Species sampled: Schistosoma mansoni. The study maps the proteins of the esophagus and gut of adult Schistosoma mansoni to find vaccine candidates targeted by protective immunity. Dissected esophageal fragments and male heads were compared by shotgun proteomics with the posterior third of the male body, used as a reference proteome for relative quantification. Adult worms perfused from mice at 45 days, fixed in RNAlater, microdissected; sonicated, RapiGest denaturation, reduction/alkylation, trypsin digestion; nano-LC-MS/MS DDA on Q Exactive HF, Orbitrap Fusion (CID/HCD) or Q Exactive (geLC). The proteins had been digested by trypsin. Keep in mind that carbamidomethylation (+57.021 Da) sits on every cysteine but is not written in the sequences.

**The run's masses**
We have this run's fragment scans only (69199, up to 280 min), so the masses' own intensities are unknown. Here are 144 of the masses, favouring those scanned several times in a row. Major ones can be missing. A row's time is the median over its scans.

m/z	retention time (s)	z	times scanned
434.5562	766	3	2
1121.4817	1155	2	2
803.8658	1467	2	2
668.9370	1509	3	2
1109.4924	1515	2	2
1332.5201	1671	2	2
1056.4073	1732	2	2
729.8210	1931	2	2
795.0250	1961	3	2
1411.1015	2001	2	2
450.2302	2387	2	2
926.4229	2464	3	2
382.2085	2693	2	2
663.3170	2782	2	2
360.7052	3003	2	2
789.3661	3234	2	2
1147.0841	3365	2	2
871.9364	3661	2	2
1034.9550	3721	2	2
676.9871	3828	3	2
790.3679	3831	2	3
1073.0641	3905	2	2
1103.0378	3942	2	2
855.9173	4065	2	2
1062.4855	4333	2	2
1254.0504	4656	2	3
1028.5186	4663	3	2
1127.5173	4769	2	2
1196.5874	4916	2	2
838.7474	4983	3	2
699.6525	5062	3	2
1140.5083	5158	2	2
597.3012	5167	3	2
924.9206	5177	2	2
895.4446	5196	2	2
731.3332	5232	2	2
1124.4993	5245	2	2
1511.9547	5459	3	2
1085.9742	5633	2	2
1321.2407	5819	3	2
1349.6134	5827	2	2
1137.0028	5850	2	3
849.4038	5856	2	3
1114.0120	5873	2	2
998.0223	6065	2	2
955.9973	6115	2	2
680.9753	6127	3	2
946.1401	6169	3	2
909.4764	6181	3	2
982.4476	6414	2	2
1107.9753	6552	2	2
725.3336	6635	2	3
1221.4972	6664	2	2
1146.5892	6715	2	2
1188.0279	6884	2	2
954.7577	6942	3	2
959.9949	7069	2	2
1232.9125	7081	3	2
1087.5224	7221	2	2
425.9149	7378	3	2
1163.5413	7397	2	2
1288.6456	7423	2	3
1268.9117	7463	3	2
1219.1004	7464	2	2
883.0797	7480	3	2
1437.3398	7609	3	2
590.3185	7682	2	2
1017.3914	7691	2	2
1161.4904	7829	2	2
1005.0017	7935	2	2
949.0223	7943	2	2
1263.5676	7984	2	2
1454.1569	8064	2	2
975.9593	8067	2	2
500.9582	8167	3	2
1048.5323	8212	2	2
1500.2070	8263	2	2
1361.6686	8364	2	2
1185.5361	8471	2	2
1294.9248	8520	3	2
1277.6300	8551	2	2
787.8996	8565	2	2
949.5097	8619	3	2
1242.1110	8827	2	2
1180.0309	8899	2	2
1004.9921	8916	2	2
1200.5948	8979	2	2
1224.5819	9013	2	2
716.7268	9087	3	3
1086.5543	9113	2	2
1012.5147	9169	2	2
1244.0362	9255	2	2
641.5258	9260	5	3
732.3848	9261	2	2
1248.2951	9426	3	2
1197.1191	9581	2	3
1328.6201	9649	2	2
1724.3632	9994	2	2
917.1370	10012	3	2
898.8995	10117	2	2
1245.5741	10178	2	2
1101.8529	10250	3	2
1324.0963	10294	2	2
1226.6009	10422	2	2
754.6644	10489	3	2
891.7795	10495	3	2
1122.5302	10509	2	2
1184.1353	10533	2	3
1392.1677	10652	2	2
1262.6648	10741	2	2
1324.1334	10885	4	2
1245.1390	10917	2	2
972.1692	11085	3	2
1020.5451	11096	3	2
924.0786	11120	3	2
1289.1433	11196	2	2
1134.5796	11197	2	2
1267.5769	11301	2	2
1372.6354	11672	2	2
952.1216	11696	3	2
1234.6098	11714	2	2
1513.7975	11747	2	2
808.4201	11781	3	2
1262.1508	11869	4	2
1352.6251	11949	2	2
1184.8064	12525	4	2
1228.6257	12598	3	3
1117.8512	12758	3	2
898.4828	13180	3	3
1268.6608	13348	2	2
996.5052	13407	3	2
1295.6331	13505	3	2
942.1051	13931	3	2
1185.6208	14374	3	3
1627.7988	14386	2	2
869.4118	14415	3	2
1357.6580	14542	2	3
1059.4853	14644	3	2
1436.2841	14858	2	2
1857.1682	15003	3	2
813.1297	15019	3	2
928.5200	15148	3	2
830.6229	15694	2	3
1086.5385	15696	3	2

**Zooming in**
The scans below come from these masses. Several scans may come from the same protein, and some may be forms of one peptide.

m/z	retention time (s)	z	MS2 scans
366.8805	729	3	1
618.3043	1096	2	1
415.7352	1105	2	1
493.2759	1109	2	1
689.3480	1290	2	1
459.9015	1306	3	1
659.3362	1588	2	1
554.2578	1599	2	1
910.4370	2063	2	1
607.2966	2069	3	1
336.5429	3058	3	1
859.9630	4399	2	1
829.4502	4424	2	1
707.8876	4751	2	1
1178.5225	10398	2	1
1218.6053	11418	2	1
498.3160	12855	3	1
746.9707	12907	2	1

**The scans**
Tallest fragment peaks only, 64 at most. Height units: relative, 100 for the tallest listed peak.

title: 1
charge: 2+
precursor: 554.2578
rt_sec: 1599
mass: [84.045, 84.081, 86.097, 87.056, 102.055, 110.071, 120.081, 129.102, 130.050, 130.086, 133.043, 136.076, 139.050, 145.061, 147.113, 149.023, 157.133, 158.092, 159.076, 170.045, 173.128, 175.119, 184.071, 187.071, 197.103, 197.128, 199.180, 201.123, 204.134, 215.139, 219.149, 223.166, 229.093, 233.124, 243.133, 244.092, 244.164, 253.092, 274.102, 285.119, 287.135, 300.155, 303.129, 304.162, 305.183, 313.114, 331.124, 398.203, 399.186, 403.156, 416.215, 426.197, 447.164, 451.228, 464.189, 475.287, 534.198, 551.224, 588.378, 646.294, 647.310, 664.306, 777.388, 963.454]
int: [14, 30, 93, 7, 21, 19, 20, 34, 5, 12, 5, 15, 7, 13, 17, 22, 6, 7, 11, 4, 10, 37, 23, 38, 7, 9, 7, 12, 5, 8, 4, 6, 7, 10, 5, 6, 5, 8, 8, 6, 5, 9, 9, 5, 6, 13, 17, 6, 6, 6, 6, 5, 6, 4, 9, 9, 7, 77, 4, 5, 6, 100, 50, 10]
Annotation: {"y5": 664.306, "Imm-L/I": 86.097, "y4": 551.224, "y6": 777.388, "internal-GE": 187.071, "y1": 175.119, "b3-H2O": 184.071, "Imm-E": 102.055, "b4": 331.124, "Imm-E-H2O": 84.045, "b2": 145.061, "b4-H2O": 313.114, "internal-IS": 201.123, "internal-GE-CO": 159.076, "internal-IS-CO": 173.128, "y8": 963.454, "internal-GEI": 300.155, "a4": 303.129, "y3": 464.189, "internal-EI-CO": 215.139, "internal-SGE": 274.102, "y4-NH3": 534.198, "y1-NH3": 158.092, "y3-NH3": 447.164, "internal-EI": 243.133, "y2-NH3": 287.135, "b5-H2O": 426.197, "y5-H2O": 646.294, "y2": 304.162, "Imm-C(cam)": 133.043}
Putative peptide: GSGEIISCER 99%

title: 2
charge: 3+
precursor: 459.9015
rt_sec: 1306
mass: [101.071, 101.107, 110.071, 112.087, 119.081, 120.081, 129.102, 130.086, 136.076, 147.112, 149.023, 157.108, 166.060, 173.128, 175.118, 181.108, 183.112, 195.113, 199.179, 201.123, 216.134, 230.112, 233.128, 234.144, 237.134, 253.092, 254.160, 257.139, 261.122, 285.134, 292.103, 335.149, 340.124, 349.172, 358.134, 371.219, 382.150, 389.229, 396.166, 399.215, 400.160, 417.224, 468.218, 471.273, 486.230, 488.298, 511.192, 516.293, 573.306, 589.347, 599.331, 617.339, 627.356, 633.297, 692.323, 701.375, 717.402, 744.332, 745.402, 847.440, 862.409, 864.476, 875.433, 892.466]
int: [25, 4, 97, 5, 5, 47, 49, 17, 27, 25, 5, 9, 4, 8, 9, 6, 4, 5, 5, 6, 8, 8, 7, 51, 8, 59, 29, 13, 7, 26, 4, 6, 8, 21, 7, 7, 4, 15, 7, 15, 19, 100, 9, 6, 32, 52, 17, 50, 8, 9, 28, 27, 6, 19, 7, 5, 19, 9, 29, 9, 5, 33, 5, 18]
Annotation: {"b3": 417.224, "Imm-H": 110.071, "internal-HD": 253.092, "a4": 488.298, "y2": 234.144, "b4": 516.293, "y1-H2O": 129.102, "Imm-F": 120.081, "a7": 864.476, "y4": 486.230, "b2": 254.160, "b6": 745.402, "b5-H2O": 599.331, "Imm-Y": 136.076, "b5": 617.339, "internal-FH": 285.134, "y1": 147.112, "Imm-Q": 101.071, "y3": 349.172, "y5": 633.297, "internal-FHD": 400.160, "a6": 717.402, "b7": 892.466, "y1-NH3": 130.086, "a3": 389.229, "b3-H2O": 399.215, "internal-FH-CO": 257.139, "y6-NH3": 744.332, "y4-H2O": 468.218, "a5": 589.347, "internal-VT-CO": 173.128, "internal-TQ": 230.112, "y2-H2O": 216.134, "b2-NH3": 237.134, "internal-HDS": 340.124, "internal-PY-CO": 233.128, "internal-PY": 261.122, "internal-VT": 201.123, "b7-NH3": 875.433, "y7": 862.409, "Imm-R-NH3": 112.087, "internal-VT-H2O": 183.112, "Imm-K": 101.107}
Putative peptide: RPYVTQFHDSK 99%

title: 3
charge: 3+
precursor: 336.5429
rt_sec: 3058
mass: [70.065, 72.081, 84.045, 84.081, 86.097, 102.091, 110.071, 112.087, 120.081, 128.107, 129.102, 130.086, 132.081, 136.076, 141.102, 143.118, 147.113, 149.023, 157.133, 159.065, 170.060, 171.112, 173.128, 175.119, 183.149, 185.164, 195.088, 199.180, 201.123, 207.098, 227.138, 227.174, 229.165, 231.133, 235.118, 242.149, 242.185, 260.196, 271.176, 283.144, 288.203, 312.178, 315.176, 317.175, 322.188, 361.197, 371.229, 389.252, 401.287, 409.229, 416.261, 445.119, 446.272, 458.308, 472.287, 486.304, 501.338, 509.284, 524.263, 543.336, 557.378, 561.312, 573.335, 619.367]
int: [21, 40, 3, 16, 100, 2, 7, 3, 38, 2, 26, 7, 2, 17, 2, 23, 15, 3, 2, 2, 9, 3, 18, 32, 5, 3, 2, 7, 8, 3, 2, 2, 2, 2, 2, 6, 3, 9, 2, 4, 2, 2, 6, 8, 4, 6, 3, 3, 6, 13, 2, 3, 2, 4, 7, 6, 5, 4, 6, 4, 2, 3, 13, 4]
Annotation: {"Imm-L/I": 86.097, "Imm-F": 120.081, "y1": 175.119, "Imm-P": 70.065, "Imm-K-NH3": 84.081, "y3": 409.229, "Imm-H": 110.071, "b4": 486.304, "y5": 619.367, "a4": 458.308, "b3": 389.252, "b2": 242.185, "Imm-R-NH3": 112.087, "y2": 312.178}
Putative peptide: LKFPLPHR 99%

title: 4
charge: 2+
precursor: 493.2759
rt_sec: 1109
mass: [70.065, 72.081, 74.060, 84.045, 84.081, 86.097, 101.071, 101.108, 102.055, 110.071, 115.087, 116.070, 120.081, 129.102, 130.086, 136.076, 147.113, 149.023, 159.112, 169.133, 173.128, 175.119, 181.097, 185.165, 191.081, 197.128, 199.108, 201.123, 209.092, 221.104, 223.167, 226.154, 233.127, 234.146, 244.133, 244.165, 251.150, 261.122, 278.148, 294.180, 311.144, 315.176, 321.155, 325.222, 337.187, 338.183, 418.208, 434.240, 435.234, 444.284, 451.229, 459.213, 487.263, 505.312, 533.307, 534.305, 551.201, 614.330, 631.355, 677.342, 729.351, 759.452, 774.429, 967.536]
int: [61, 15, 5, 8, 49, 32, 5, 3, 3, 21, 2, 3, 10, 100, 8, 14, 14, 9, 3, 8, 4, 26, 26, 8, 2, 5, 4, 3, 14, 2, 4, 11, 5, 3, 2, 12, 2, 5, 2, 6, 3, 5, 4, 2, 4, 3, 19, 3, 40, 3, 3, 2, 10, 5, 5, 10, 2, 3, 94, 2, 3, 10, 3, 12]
Annotation: {"y5": 631.355, "Imm-P": 70.065, "Imm-K-NH3": 84.081, "y3": 435.234, "y1": 175.119, "y3-NH3": 418.208, "Imm-V": 72.081, "Imm-Y": 136.076, "b2-H2O": 209.092, "internal-PK": 226.154, "y4": 534.305, "y6": 759.452, "internal-PV-CO": 169.133, "Imm-E-H2O": 84.045, "internal-PVP": 294.180, "internal-PY-CO": 233.127, "internal-PY": 261.122, "internal-PV": 197.128, "b5-H2O": 533.307, "b3-H2O": 337.187, "y2-NH3": 321.155, "a2": 199.108, "Imm-K": 101.108, "a1": 102.055, "y5-NH3": 614.330, "b4-H2O": 434.240, "y2": 338.183, "internal-KPV": 325.222}
Putative peptide: EPKPVPYR 99%

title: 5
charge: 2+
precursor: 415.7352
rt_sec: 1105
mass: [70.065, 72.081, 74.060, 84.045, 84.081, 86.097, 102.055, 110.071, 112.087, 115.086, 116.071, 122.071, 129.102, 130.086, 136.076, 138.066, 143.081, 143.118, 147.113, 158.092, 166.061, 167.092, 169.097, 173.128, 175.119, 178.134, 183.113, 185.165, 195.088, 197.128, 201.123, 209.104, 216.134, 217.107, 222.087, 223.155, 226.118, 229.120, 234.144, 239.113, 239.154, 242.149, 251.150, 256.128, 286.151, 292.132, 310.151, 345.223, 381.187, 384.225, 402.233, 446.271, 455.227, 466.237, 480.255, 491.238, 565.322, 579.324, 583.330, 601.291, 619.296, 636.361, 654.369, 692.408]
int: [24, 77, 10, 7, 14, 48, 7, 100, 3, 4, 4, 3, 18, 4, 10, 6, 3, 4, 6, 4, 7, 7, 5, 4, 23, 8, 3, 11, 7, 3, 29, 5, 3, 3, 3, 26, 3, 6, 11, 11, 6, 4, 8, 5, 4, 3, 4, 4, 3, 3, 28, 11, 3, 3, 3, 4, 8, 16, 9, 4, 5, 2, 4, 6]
Annotation: {"Imm-V": 72.081, "Imm-L/I": 86.097, "a2": 201.123, "y4": 402.233, "Imm-P": 70.065, "y1-H2O": 129.102, "b6-H2O": 579.324, "Imm-K-NH3": 84.081, "y2": 234.144, "Imm-E-H2O": 84.045, "Imm-E": 102.055, "b2": 229.120, "y1": 147.113, "internal-PAS": 256.128, "y1-NH3": 130.086, "y2-H2O": 216.134, "y4-H2O": 384.225}
Putative peptide: VESLPASK 99%

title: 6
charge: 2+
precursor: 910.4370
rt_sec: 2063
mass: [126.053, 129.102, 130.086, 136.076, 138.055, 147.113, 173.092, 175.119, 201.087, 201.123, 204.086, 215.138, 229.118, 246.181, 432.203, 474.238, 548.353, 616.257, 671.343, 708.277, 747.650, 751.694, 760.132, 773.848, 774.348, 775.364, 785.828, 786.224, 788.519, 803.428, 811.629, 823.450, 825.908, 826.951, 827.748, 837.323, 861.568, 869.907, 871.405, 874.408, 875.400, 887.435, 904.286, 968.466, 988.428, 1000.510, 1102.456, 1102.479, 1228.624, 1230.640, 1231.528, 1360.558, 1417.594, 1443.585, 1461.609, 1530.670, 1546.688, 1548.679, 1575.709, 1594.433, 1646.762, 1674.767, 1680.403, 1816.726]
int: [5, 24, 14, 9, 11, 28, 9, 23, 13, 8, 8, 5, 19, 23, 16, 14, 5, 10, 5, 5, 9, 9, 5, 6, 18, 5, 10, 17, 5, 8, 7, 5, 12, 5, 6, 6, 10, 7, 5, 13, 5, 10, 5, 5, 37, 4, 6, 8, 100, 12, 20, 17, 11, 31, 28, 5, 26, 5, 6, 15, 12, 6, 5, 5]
Annotation: {"b9": 988.428, "b13-H2O": 1443.585, "y1": 147.113, "b13": 1461.609, "y1-H2O": 129.102, "y2": 246.181, "b11": 1231.528, "b12": 1360.558, "y1-NH3": 130.086, "y8++": 474.238, "b2": 201.087, "b11++": 616.257, "a2": 173.092, "b10": 1102.479}
Putative peptide: AETSNRVDDNEETIVK 99%

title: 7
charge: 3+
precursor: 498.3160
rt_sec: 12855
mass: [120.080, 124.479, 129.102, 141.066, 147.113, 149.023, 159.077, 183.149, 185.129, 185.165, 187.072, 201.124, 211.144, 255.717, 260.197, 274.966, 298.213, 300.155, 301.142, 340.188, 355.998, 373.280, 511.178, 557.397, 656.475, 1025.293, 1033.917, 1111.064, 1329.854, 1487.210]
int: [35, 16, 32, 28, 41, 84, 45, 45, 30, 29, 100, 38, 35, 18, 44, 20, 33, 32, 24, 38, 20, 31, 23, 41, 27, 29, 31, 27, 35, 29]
Annotation: {"b2": 187.072, "a2": 159.077, "y2": 260.197, "y1": 147.113, "y5": 557.397, "internal-PLE": 340.188, "internal-LAL": 298.213, "y1-H2O": 129.102, "b3": 300.155, "y3": 373.280, "y6": 656.475}
Putative peptide: GELVPLEVVLALLK 99%

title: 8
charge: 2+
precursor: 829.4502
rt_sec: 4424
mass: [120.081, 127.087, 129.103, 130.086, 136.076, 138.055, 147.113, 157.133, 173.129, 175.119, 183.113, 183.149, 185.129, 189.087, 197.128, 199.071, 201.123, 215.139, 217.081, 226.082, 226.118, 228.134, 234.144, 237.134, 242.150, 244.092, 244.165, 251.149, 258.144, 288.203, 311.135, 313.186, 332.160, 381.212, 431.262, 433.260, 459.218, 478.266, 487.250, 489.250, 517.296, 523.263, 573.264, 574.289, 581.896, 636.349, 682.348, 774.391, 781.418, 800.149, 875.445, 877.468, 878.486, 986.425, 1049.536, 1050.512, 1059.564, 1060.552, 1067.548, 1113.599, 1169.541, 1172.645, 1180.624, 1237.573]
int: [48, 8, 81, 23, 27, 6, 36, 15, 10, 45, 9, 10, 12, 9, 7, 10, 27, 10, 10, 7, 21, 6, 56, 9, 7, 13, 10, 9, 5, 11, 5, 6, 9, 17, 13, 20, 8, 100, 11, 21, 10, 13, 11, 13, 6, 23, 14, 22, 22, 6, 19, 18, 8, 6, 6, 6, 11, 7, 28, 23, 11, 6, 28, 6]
Annotation: {"y4": 478.266, "y1-H2O": 129.103, "y2": 234.144, "Imm-F": 120.081, "y1": 147.113, "b11": 1180.624, "b10": 1067.548, "internal-VT": 201.123, "y1-NH3": 130.086, "y10": 1113.599, "b7": 781.418, "b2-H2O": 226.118, "y8": 877.468, "y3": 381.212, "b6": 682.348, "internal-VT-CO": 173.129, "internal-TI": 215.139, "internal-HV": 237.134, "internal-ST": 189.087, "internal-PFS": 332.160, "internal-IH": 251.149, "internal-VT-H2O": 183.113, "internal-TI-H2O": 197.128, "b10-NH3": 1050.512, "b10-H2O": 1049.536, "internal-NI": 228.134}
Putative peptide: DKSTIHVTANIPFSK 95%

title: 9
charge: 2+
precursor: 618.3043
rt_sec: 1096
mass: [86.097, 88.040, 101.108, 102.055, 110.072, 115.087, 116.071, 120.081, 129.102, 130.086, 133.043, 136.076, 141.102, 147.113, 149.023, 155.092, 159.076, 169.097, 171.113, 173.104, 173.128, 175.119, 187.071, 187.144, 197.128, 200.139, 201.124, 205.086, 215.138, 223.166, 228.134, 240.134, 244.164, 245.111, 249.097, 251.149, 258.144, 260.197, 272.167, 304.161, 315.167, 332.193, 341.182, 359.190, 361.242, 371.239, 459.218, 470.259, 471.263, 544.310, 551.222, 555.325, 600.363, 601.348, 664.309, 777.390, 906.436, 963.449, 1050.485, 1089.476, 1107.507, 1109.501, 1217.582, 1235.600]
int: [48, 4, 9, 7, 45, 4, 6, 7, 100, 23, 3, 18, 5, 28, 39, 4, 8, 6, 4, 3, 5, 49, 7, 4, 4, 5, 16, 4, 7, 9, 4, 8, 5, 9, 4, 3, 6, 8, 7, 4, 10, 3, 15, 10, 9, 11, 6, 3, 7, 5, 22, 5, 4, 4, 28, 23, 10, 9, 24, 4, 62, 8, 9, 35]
Against scan 1, this peptide measures about 128.09 Da heavier. Shared peaks include scan 1's y1, y2, y4, y5, y6 and y8. Shifted by that mass: scan 1's b4 to 459.218 (b5 here).
Annotation: {"y10": 1107.507, "y1": 175.119, "Imm-L/I": 86.097, "prec": 1235.600, "y5": 664.309, "y9": 1050.485, "y6": 777.390, "y4": 551.222, "y7": 906.436, "a1": 101.108, "y8": 963.449, "Imm-E": 102.055, "b2-NH3": 169.097, "b5": 459.218, "y2": 304.161, "Imm-C(cam)": 133.043}
Putative peptide: KGSGEIISCER 99%

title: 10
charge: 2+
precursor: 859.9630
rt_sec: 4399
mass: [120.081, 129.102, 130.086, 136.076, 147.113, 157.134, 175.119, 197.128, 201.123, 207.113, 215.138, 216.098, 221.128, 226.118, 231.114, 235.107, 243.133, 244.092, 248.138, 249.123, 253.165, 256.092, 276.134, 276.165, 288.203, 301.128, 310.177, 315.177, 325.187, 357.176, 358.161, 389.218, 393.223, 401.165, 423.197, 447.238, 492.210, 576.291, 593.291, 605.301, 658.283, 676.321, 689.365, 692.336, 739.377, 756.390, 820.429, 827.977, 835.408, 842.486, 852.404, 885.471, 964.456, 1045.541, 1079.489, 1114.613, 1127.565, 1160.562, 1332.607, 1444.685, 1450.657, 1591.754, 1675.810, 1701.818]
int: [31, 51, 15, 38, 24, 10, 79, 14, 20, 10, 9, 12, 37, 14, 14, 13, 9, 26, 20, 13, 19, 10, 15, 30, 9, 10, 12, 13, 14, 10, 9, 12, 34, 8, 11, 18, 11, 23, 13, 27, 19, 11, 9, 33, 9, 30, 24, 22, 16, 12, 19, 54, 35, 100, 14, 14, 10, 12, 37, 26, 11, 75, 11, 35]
Annotation: {"y7": 885.471, "y1-H2O": 129.102, "Imm-Y": 136.076, "a2": 221.128, "Imm-F": 120.081, "b5": 605.301, "y1": 147.113, "y3": 447.238, "y1-NH3": 130.086, "b2-H2O": 231.114, "y9": 1114.613, "b2": 249.123, "y2": 310.177, "b4": 492.210, "internal-NEL": 357.176, "internal-PVIEHY": 739.377, "y5": 689.365}
Putative peptide: TFNELTKPVIEHYK 99%

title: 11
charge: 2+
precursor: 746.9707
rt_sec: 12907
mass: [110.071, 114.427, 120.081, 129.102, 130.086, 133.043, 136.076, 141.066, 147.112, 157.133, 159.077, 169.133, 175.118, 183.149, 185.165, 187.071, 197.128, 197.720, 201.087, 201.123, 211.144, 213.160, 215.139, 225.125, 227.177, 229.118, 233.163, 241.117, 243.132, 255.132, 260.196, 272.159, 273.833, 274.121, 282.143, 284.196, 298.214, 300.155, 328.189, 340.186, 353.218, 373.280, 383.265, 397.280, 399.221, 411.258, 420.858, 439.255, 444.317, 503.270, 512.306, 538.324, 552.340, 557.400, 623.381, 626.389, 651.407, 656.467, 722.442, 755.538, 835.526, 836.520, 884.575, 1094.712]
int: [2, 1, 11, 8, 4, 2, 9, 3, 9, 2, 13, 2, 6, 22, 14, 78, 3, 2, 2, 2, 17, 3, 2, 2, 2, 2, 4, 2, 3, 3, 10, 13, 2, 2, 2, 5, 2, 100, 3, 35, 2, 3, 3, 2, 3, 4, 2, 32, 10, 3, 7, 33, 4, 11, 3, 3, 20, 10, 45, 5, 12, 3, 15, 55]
Same neutral mass as scan 7, in a different charge state. Recurring here: scan 7's b2, b3, y1, y2, y3, y5 and y6.
Annotation: {"b3": 300.155, "b2": 187.071, "y10": 1094.712, "internal-PLE": 340.186, "internal-PLEVV": 538.324, "internal-ELVP": 439.255, "internal-PL-CO": 183.149, "internal-PLEVVL": 651.407, "internal-PL": 211.144, "y8": 884.575, "internal-LV-CO": 185.165, "a3": 272.159, "a2": 159.077, "y5": 557.400, "y2": 260.196, "y4": 444.317, "y6": 656.467, "y1": 147.112, "y1-H2O": 129.102, "y7": 755.538, "internal-VLA": 284.196, "y1-NH3": 130.086, "internal-VVLA": 383.265, "internal-EVV": 328.189, "b4": 399.221, "internal-EL": 243.132, "internal-VP": 197.128, "y3": 373.280, "internal-LV": 213.160, "internal-EV-CO": 201.123, "internal-VLAL": 397.280, "b3-H2O": 282.143, "internal-EV": 229.118, "internal-LAL": 298.214, "internal-EL-CO": 215.139, "internal-EL-H2O": 225.125, "internal-LL": 227.177, "internal-VP-CO": 169.133}
Putative peptide: GELVPLEVVLALLK 99%

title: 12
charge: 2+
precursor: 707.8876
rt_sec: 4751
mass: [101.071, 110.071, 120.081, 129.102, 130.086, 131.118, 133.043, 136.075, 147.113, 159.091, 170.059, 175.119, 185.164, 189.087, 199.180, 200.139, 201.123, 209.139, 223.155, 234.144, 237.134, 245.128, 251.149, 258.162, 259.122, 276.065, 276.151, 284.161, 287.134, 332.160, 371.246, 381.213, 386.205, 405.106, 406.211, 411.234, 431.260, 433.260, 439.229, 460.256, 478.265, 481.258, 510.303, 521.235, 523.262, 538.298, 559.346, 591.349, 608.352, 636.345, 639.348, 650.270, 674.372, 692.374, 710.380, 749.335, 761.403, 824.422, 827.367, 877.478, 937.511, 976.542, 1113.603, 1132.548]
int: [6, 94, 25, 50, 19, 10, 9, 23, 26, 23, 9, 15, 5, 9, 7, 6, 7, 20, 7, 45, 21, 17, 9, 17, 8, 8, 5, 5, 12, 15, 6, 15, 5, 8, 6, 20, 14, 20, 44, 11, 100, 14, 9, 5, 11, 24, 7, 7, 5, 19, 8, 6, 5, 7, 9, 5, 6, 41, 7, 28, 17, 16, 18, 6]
Against scan 8, this peptide measures about 243.13 Da lighter. Shared peaks include that scan's y1, y2, y3, y4, y8 and y10. Shifted by that mass: that scan's b6 to 439.229 (b4 here), b7 to 538.298 (b5 here), b10 to 824.422 (b8 here), b11 to 937.511 (b9 here).
Annotation: {"y4": 478.265, "Imm-H": 110.071, "y1-H2O": 129.102, "y2": 234.144, "b4": 439.229, "b8": 824.422, "y8": 877.478, "y1": 147.113, "Imm-F": 120.081, "b5": 538.298, "internal-HV": 237.134, "internal-HV-CO": 209.139, "a4": 411.234, "y1-NH3": 130.086, "y10": 1113.603, "b9": 937.511, "internal-PF": 245.128, "y9": 976.542, "internal-PFS": 332.160, "y3": 381.213, "internal-TAN": 287.134, "y4-H2O": 460.256, "b7": 710.380, "internal-IH": 251.149, "b2": 189.087, "a5": 510.303, "b6": 639.348, "internal-VT": 201.123, "y5": 591.349, "b7-H2O": 692.374, "internal-IH-CO": 223.155, "b3-H2O": 284.161, "internal-VTAN": 386.205}
Putative peptide: STIHVTANIPFSK 99%

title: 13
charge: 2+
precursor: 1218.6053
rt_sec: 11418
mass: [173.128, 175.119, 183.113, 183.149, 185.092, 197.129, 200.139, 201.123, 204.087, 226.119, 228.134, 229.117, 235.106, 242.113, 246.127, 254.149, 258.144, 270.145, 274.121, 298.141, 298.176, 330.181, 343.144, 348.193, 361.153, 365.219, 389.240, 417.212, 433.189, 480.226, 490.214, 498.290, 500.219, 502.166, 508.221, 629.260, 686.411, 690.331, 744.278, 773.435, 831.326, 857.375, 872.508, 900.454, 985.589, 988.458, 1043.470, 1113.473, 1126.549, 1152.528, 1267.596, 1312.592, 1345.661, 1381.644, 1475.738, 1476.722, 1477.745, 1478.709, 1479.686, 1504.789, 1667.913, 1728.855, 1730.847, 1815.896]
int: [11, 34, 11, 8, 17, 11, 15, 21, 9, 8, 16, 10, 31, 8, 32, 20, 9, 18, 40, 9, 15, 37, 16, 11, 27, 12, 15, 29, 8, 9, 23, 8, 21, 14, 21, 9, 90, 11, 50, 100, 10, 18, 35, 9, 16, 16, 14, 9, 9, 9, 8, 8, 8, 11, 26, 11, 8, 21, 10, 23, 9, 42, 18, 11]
Annotation: {"y7": 773.435, "y6": 686.411, "y16": 1728.855, "b3-H2O": 330.181, "y8": 872.508, "b2": 235.106, "internal-SIC": 361.153, "y13": 1475.738, "b4-H2O": 490.214, "b4": 508.221, "internal-PGVMD": 500.219, "internal-PGV": 254.149, "internal-SIC-H2O": 343.144, "y9": 985.589, "y3": 389.240, "internal-ISP": 298.176, "b6-H2O": 690.331, "b3": 348.193, "y17": 1815.896, "y2-H2O": 258.144, "a4": 480.226, "internal-PGVMDE": 629.260, "internal-SPG": 242.113}
Putative peptide: FSICISPGVMDEDIVSPSLLEK 99%

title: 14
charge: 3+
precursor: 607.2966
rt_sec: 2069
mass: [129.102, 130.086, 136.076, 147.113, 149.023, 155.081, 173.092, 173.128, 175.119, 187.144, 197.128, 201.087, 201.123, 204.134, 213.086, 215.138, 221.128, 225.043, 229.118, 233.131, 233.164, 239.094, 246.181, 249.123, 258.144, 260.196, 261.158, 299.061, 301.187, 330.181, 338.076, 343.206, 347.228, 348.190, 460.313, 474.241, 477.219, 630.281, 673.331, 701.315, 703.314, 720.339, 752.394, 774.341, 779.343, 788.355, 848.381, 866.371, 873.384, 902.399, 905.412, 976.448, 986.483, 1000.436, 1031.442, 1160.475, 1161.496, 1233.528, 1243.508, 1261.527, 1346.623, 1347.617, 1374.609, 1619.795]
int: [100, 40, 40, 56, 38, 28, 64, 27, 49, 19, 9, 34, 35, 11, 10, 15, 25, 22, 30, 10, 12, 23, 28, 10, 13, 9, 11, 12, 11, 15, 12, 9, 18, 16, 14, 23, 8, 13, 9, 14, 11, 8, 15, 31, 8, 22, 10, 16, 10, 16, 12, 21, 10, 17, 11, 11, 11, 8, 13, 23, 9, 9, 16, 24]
Same neutral mass as scan 6, in a different charge state and at about the same time. The peaks in common include that scan's b2, y1, y2 and y8++.
Annotation: {"y1-H2O": 129.102, "a2": 173.092, "y1": 147.113, "y1-NH3": 130.086, "b2": 201.087, "y2": 246.181, "y14": 1619.795, "y8++": 474.241, "y4": 460.313, "b14-NH3++": 779.343}
Putative peptide: AETSNRVDDNEETIVK 90%

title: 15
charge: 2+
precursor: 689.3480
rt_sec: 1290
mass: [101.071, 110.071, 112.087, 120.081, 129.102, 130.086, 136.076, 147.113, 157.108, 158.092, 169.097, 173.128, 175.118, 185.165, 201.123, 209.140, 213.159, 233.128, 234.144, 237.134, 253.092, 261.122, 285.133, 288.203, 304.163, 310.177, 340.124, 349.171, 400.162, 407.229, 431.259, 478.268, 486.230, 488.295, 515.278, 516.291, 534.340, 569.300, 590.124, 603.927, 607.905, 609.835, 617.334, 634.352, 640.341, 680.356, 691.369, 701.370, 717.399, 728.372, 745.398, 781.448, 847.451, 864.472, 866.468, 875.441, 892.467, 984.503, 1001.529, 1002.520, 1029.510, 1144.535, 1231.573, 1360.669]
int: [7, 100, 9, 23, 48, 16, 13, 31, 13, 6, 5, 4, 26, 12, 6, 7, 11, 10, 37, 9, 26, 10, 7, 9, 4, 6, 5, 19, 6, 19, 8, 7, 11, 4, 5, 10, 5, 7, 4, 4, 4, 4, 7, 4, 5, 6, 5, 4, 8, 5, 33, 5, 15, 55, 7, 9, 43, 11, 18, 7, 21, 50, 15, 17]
Same neutral mass as scan 2, in a different charge state and at about the same time. Shared peaks include that scan's b4, b5, b6, b7, y1, y2, y3 and y4.
Annotation: {"Imm-H": 110.071, "a7": 864.472, "y1-H2O": 129.102, "b7": 892.467, "y2": 234.144, "b6": 745.398, "y1": 147.113, "internal-HD": 253.092, "Imm-F": 120.081, "y3": 349.171, "y1-NH3": 130.086, "b10": 1231.573, "Imm-Y": 136.076, "y4": 486.230, "internal-PY-CO": 233.128, "b4": 516.291, "internal-PY": 261.122, "Imm-R-NH3": 112.087, "b7-NH3": 875.441, "b2-NH3": 237.134, "a6": 717.399, "b5": 617.334, "internal-FH": 285.133, "Imm-Q": 101.071, "internal-VT": 201.123, "internal-FHD": 400.162, "b6-NH3": 728.372, "internal-HDS": 340.124, "a4": 488.295, "internal-VT-CO": 173.128}
Putative peptide: RPYVTQFHDSK 99%

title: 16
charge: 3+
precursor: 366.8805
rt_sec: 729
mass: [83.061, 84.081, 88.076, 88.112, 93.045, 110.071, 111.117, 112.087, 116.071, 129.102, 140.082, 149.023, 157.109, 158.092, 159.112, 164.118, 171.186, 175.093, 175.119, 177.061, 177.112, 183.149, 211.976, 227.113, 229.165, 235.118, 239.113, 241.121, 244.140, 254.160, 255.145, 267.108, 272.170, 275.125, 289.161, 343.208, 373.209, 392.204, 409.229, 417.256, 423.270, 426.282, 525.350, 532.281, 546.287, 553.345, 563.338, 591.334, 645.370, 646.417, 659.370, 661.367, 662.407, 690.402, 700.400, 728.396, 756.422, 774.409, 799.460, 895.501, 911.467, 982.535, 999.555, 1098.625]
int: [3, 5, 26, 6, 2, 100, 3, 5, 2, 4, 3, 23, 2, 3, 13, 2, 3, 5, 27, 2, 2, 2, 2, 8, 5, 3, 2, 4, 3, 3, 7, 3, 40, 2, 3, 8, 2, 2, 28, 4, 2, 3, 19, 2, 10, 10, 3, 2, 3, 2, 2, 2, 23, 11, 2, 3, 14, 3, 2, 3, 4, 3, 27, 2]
Annotation: {"Imm-H": 110.071, "y2": 272.170, "y3": 409.229, "y1": 175.119, "y8": 999.555, "a6": 662.407, "a5": 525.350, "y6": 756.422, "a2": 159.112, "b6": 690.402, "y4": 546.287, "b5": 553.345, "b3": 343.208, "y2-NH3": 255.145, "Imm-R-NH3": 112.087, "internal-HP": 235.118, "y1-NH3": 158.092, "y8-NH3": 982.535, "internal-SR": 244.140, "y2-H2O": 254.160, "y7-NH3": 895.501, "y5": 659.370, "internal-HH": 275.125, "prec": 1098.625, "y1-H2O": 157.109, "y3-NH3": 392.204}
Putative peptide: VSRPLHHPR 99%
Likely also present: SVHEIDKNR/3 at m/z 366.53, with y2 289.161, y3 417.256, y4 532.281, y6 774.409, y7 911.467

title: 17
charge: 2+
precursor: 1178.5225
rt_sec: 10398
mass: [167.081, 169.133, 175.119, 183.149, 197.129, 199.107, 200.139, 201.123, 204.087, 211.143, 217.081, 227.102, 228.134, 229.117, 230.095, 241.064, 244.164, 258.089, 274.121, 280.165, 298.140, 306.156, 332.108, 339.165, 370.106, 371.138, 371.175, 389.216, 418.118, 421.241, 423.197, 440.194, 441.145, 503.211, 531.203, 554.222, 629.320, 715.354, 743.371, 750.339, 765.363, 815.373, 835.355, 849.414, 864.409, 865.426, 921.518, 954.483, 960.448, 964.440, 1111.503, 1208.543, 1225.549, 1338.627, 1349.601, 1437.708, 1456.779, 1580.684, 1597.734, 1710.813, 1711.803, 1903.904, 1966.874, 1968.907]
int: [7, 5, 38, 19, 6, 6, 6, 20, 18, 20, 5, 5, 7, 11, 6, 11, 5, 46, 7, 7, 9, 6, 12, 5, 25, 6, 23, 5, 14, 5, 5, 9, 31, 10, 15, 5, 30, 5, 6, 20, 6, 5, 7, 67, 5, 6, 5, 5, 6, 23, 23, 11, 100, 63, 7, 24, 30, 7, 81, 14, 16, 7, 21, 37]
Annotation: {"y10": 1225.549, "y13": 1597.734, "y7": 849.414, "y11": 1338.627, "internal-CP": 258.089, "y1": 175.119, "y12": 1437.708, "y9": 1111.503, "y8": 964.440, "internal-PCL": 371.175, "y6": 750.339, "a2": 201.123, "y14 isotope": 1711.803, "internal-CPCL": 531.203, "internal-CPC": 418.118, "y14": 1710.813, "b2": 229.117, "internal-CL": 274.121, "y13-NH3": 1580.684, "internal-IN": 228.134, "b3-H2O": 371.138, "internal-CP-CO": 230.095, "internal-IN-CO": 200.139, "y2": 306.156, "internal-SE": 217.081}
Putative peptide: EVCPCLCVINFDVSEEVMR 99%

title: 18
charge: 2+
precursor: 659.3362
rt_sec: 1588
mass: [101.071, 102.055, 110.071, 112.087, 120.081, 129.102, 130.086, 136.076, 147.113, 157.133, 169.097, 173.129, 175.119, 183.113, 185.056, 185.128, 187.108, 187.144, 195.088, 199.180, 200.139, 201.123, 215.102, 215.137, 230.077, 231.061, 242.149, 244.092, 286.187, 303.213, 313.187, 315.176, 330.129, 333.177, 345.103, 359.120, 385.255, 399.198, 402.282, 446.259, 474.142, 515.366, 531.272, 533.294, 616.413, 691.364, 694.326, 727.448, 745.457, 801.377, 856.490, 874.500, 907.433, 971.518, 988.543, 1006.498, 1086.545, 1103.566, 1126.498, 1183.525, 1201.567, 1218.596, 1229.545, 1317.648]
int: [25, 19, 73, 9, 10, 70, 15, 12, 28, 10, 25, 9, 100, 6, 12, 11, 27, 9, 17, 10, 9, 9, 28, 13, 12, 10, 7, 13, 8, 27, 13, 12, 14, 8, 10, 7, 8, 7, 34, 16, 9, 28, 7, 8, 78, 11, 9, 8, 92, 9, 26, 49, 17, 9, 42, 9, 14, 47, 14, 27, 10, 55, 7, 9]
Annotation: {"y1": 175.119, "y6": 745.457, "y5": 616.413, "y10": 1218.596, "y7": 874.500, "y9": 1103.566, "y8": 988.543, "y3": 402.282, "b2": 215.102, "y4": 515.366, "a2": 187.108, "y2": 303.213, "y7-H2O": 856.490, "Imm-E": 102.055, "y9-NH3": 1086.545, "b3": 330.129, "internal-TI": 215.137, "internal-NE": 244.092, "internal-DN": 230.077, "internal-DDN": 345.103, "internal-DD": 231.061, "y10-NH3": 1201.567, "Imm-R-NH3": 112.087, "internal-TI-CO": 187.144, "y8-NH3": 971.518, "y6-H2O": 727.448, "y2-NH3": 286.187, "y3-NH3": 385.255, "internal-DNE": 359.120}
Putative peptide: VDDNEETIVKR 99%

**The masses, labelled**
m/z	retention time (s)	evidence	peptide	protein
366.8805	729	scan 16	VSRPLHHPR	60S ribosomal protein L18a (A0A146MGA2)
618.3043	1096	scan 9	KGSGEIISCER	60S ribosomal protein L18a (A0A146MGA2)
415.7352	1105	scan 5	VESLPASK	60S ribosomal protein L18a (A0A146MGA2)
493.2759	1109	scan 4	EPKPVPYR	60S ribosomal protein L18a (A0A146MGA2)
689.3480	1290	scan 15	RPYVTQFHDSK	60S ribosomal protein L18a (A0A146MGA2)
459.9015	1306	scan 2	RPYVTQFHDSK	60S ribosomal protein L18a (A0A146MGA2)
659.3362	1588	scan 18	VDDNEETIVKR	Smp_071390 (or a close relative)
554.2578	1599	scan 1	GSGEIISCER	60S ribosomal protein L18a (A0A146MGA2)
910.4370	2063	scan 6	AETSNRVDDNEETIVK	Smp_071390 (or a close relative)
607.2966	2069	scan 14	AETSNRVDDNEETIVK	Smp_071390 (or a close relative)
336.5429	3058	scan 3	LKFPLPHR	60S ribosomal protein L18a (A0A146MGA2)
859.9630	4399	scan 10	TFNELTKPVIEHYK	Smp_071390 (or a close relative)
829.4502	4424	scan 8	DKSTIHVTANIPFSK	Large ribosomal subunit protein eL22 (G4LV42)
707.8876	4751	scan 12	STIHVTANIPFSK	Large ribosomal subunit protein eL22 (G4LV42)
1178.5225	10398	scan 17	EVCPCLCVINFDVSEEVMR	Smp_071390 (or a close relative)
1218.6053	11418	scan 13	FSICISPGVMDEDIVSPSLLEK	Large ribosomal subunit protein eL22 (G4LV42)
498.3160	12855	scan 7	GELVPLEVVLALLK	Smp_071390 (or a close relative)
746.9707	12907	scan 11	GELVPLEVVLALLK	Smp_071390 (or a close relative)

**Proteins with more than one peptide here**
- Scans 1, 2, 3, 4, 5, 9, 15 and 16: 7 peptides of 60S ribosomal protein L18a (c7587_g1_i1, A0A146MGA2). These scans cover residues 22-29, 56-66, 129-136 and 139-166 of its 179 residues.
- Scans 6, 7, 10, 11, 14, 17 and 18: 5 peptides of Adenylate kinase 1 (Smp_071390, G4V9S0). These scans cover residues 65-78, 109-127, 134-150 and 153-166 of its 197 residues. Each could also come from a close relative.
- Scans 8, 12 and 13: 3 peptides of Large ribosomal subunit protein eL22 (G4LV42). These scans cover residues 24-45 and 69-83 of its 131 residues.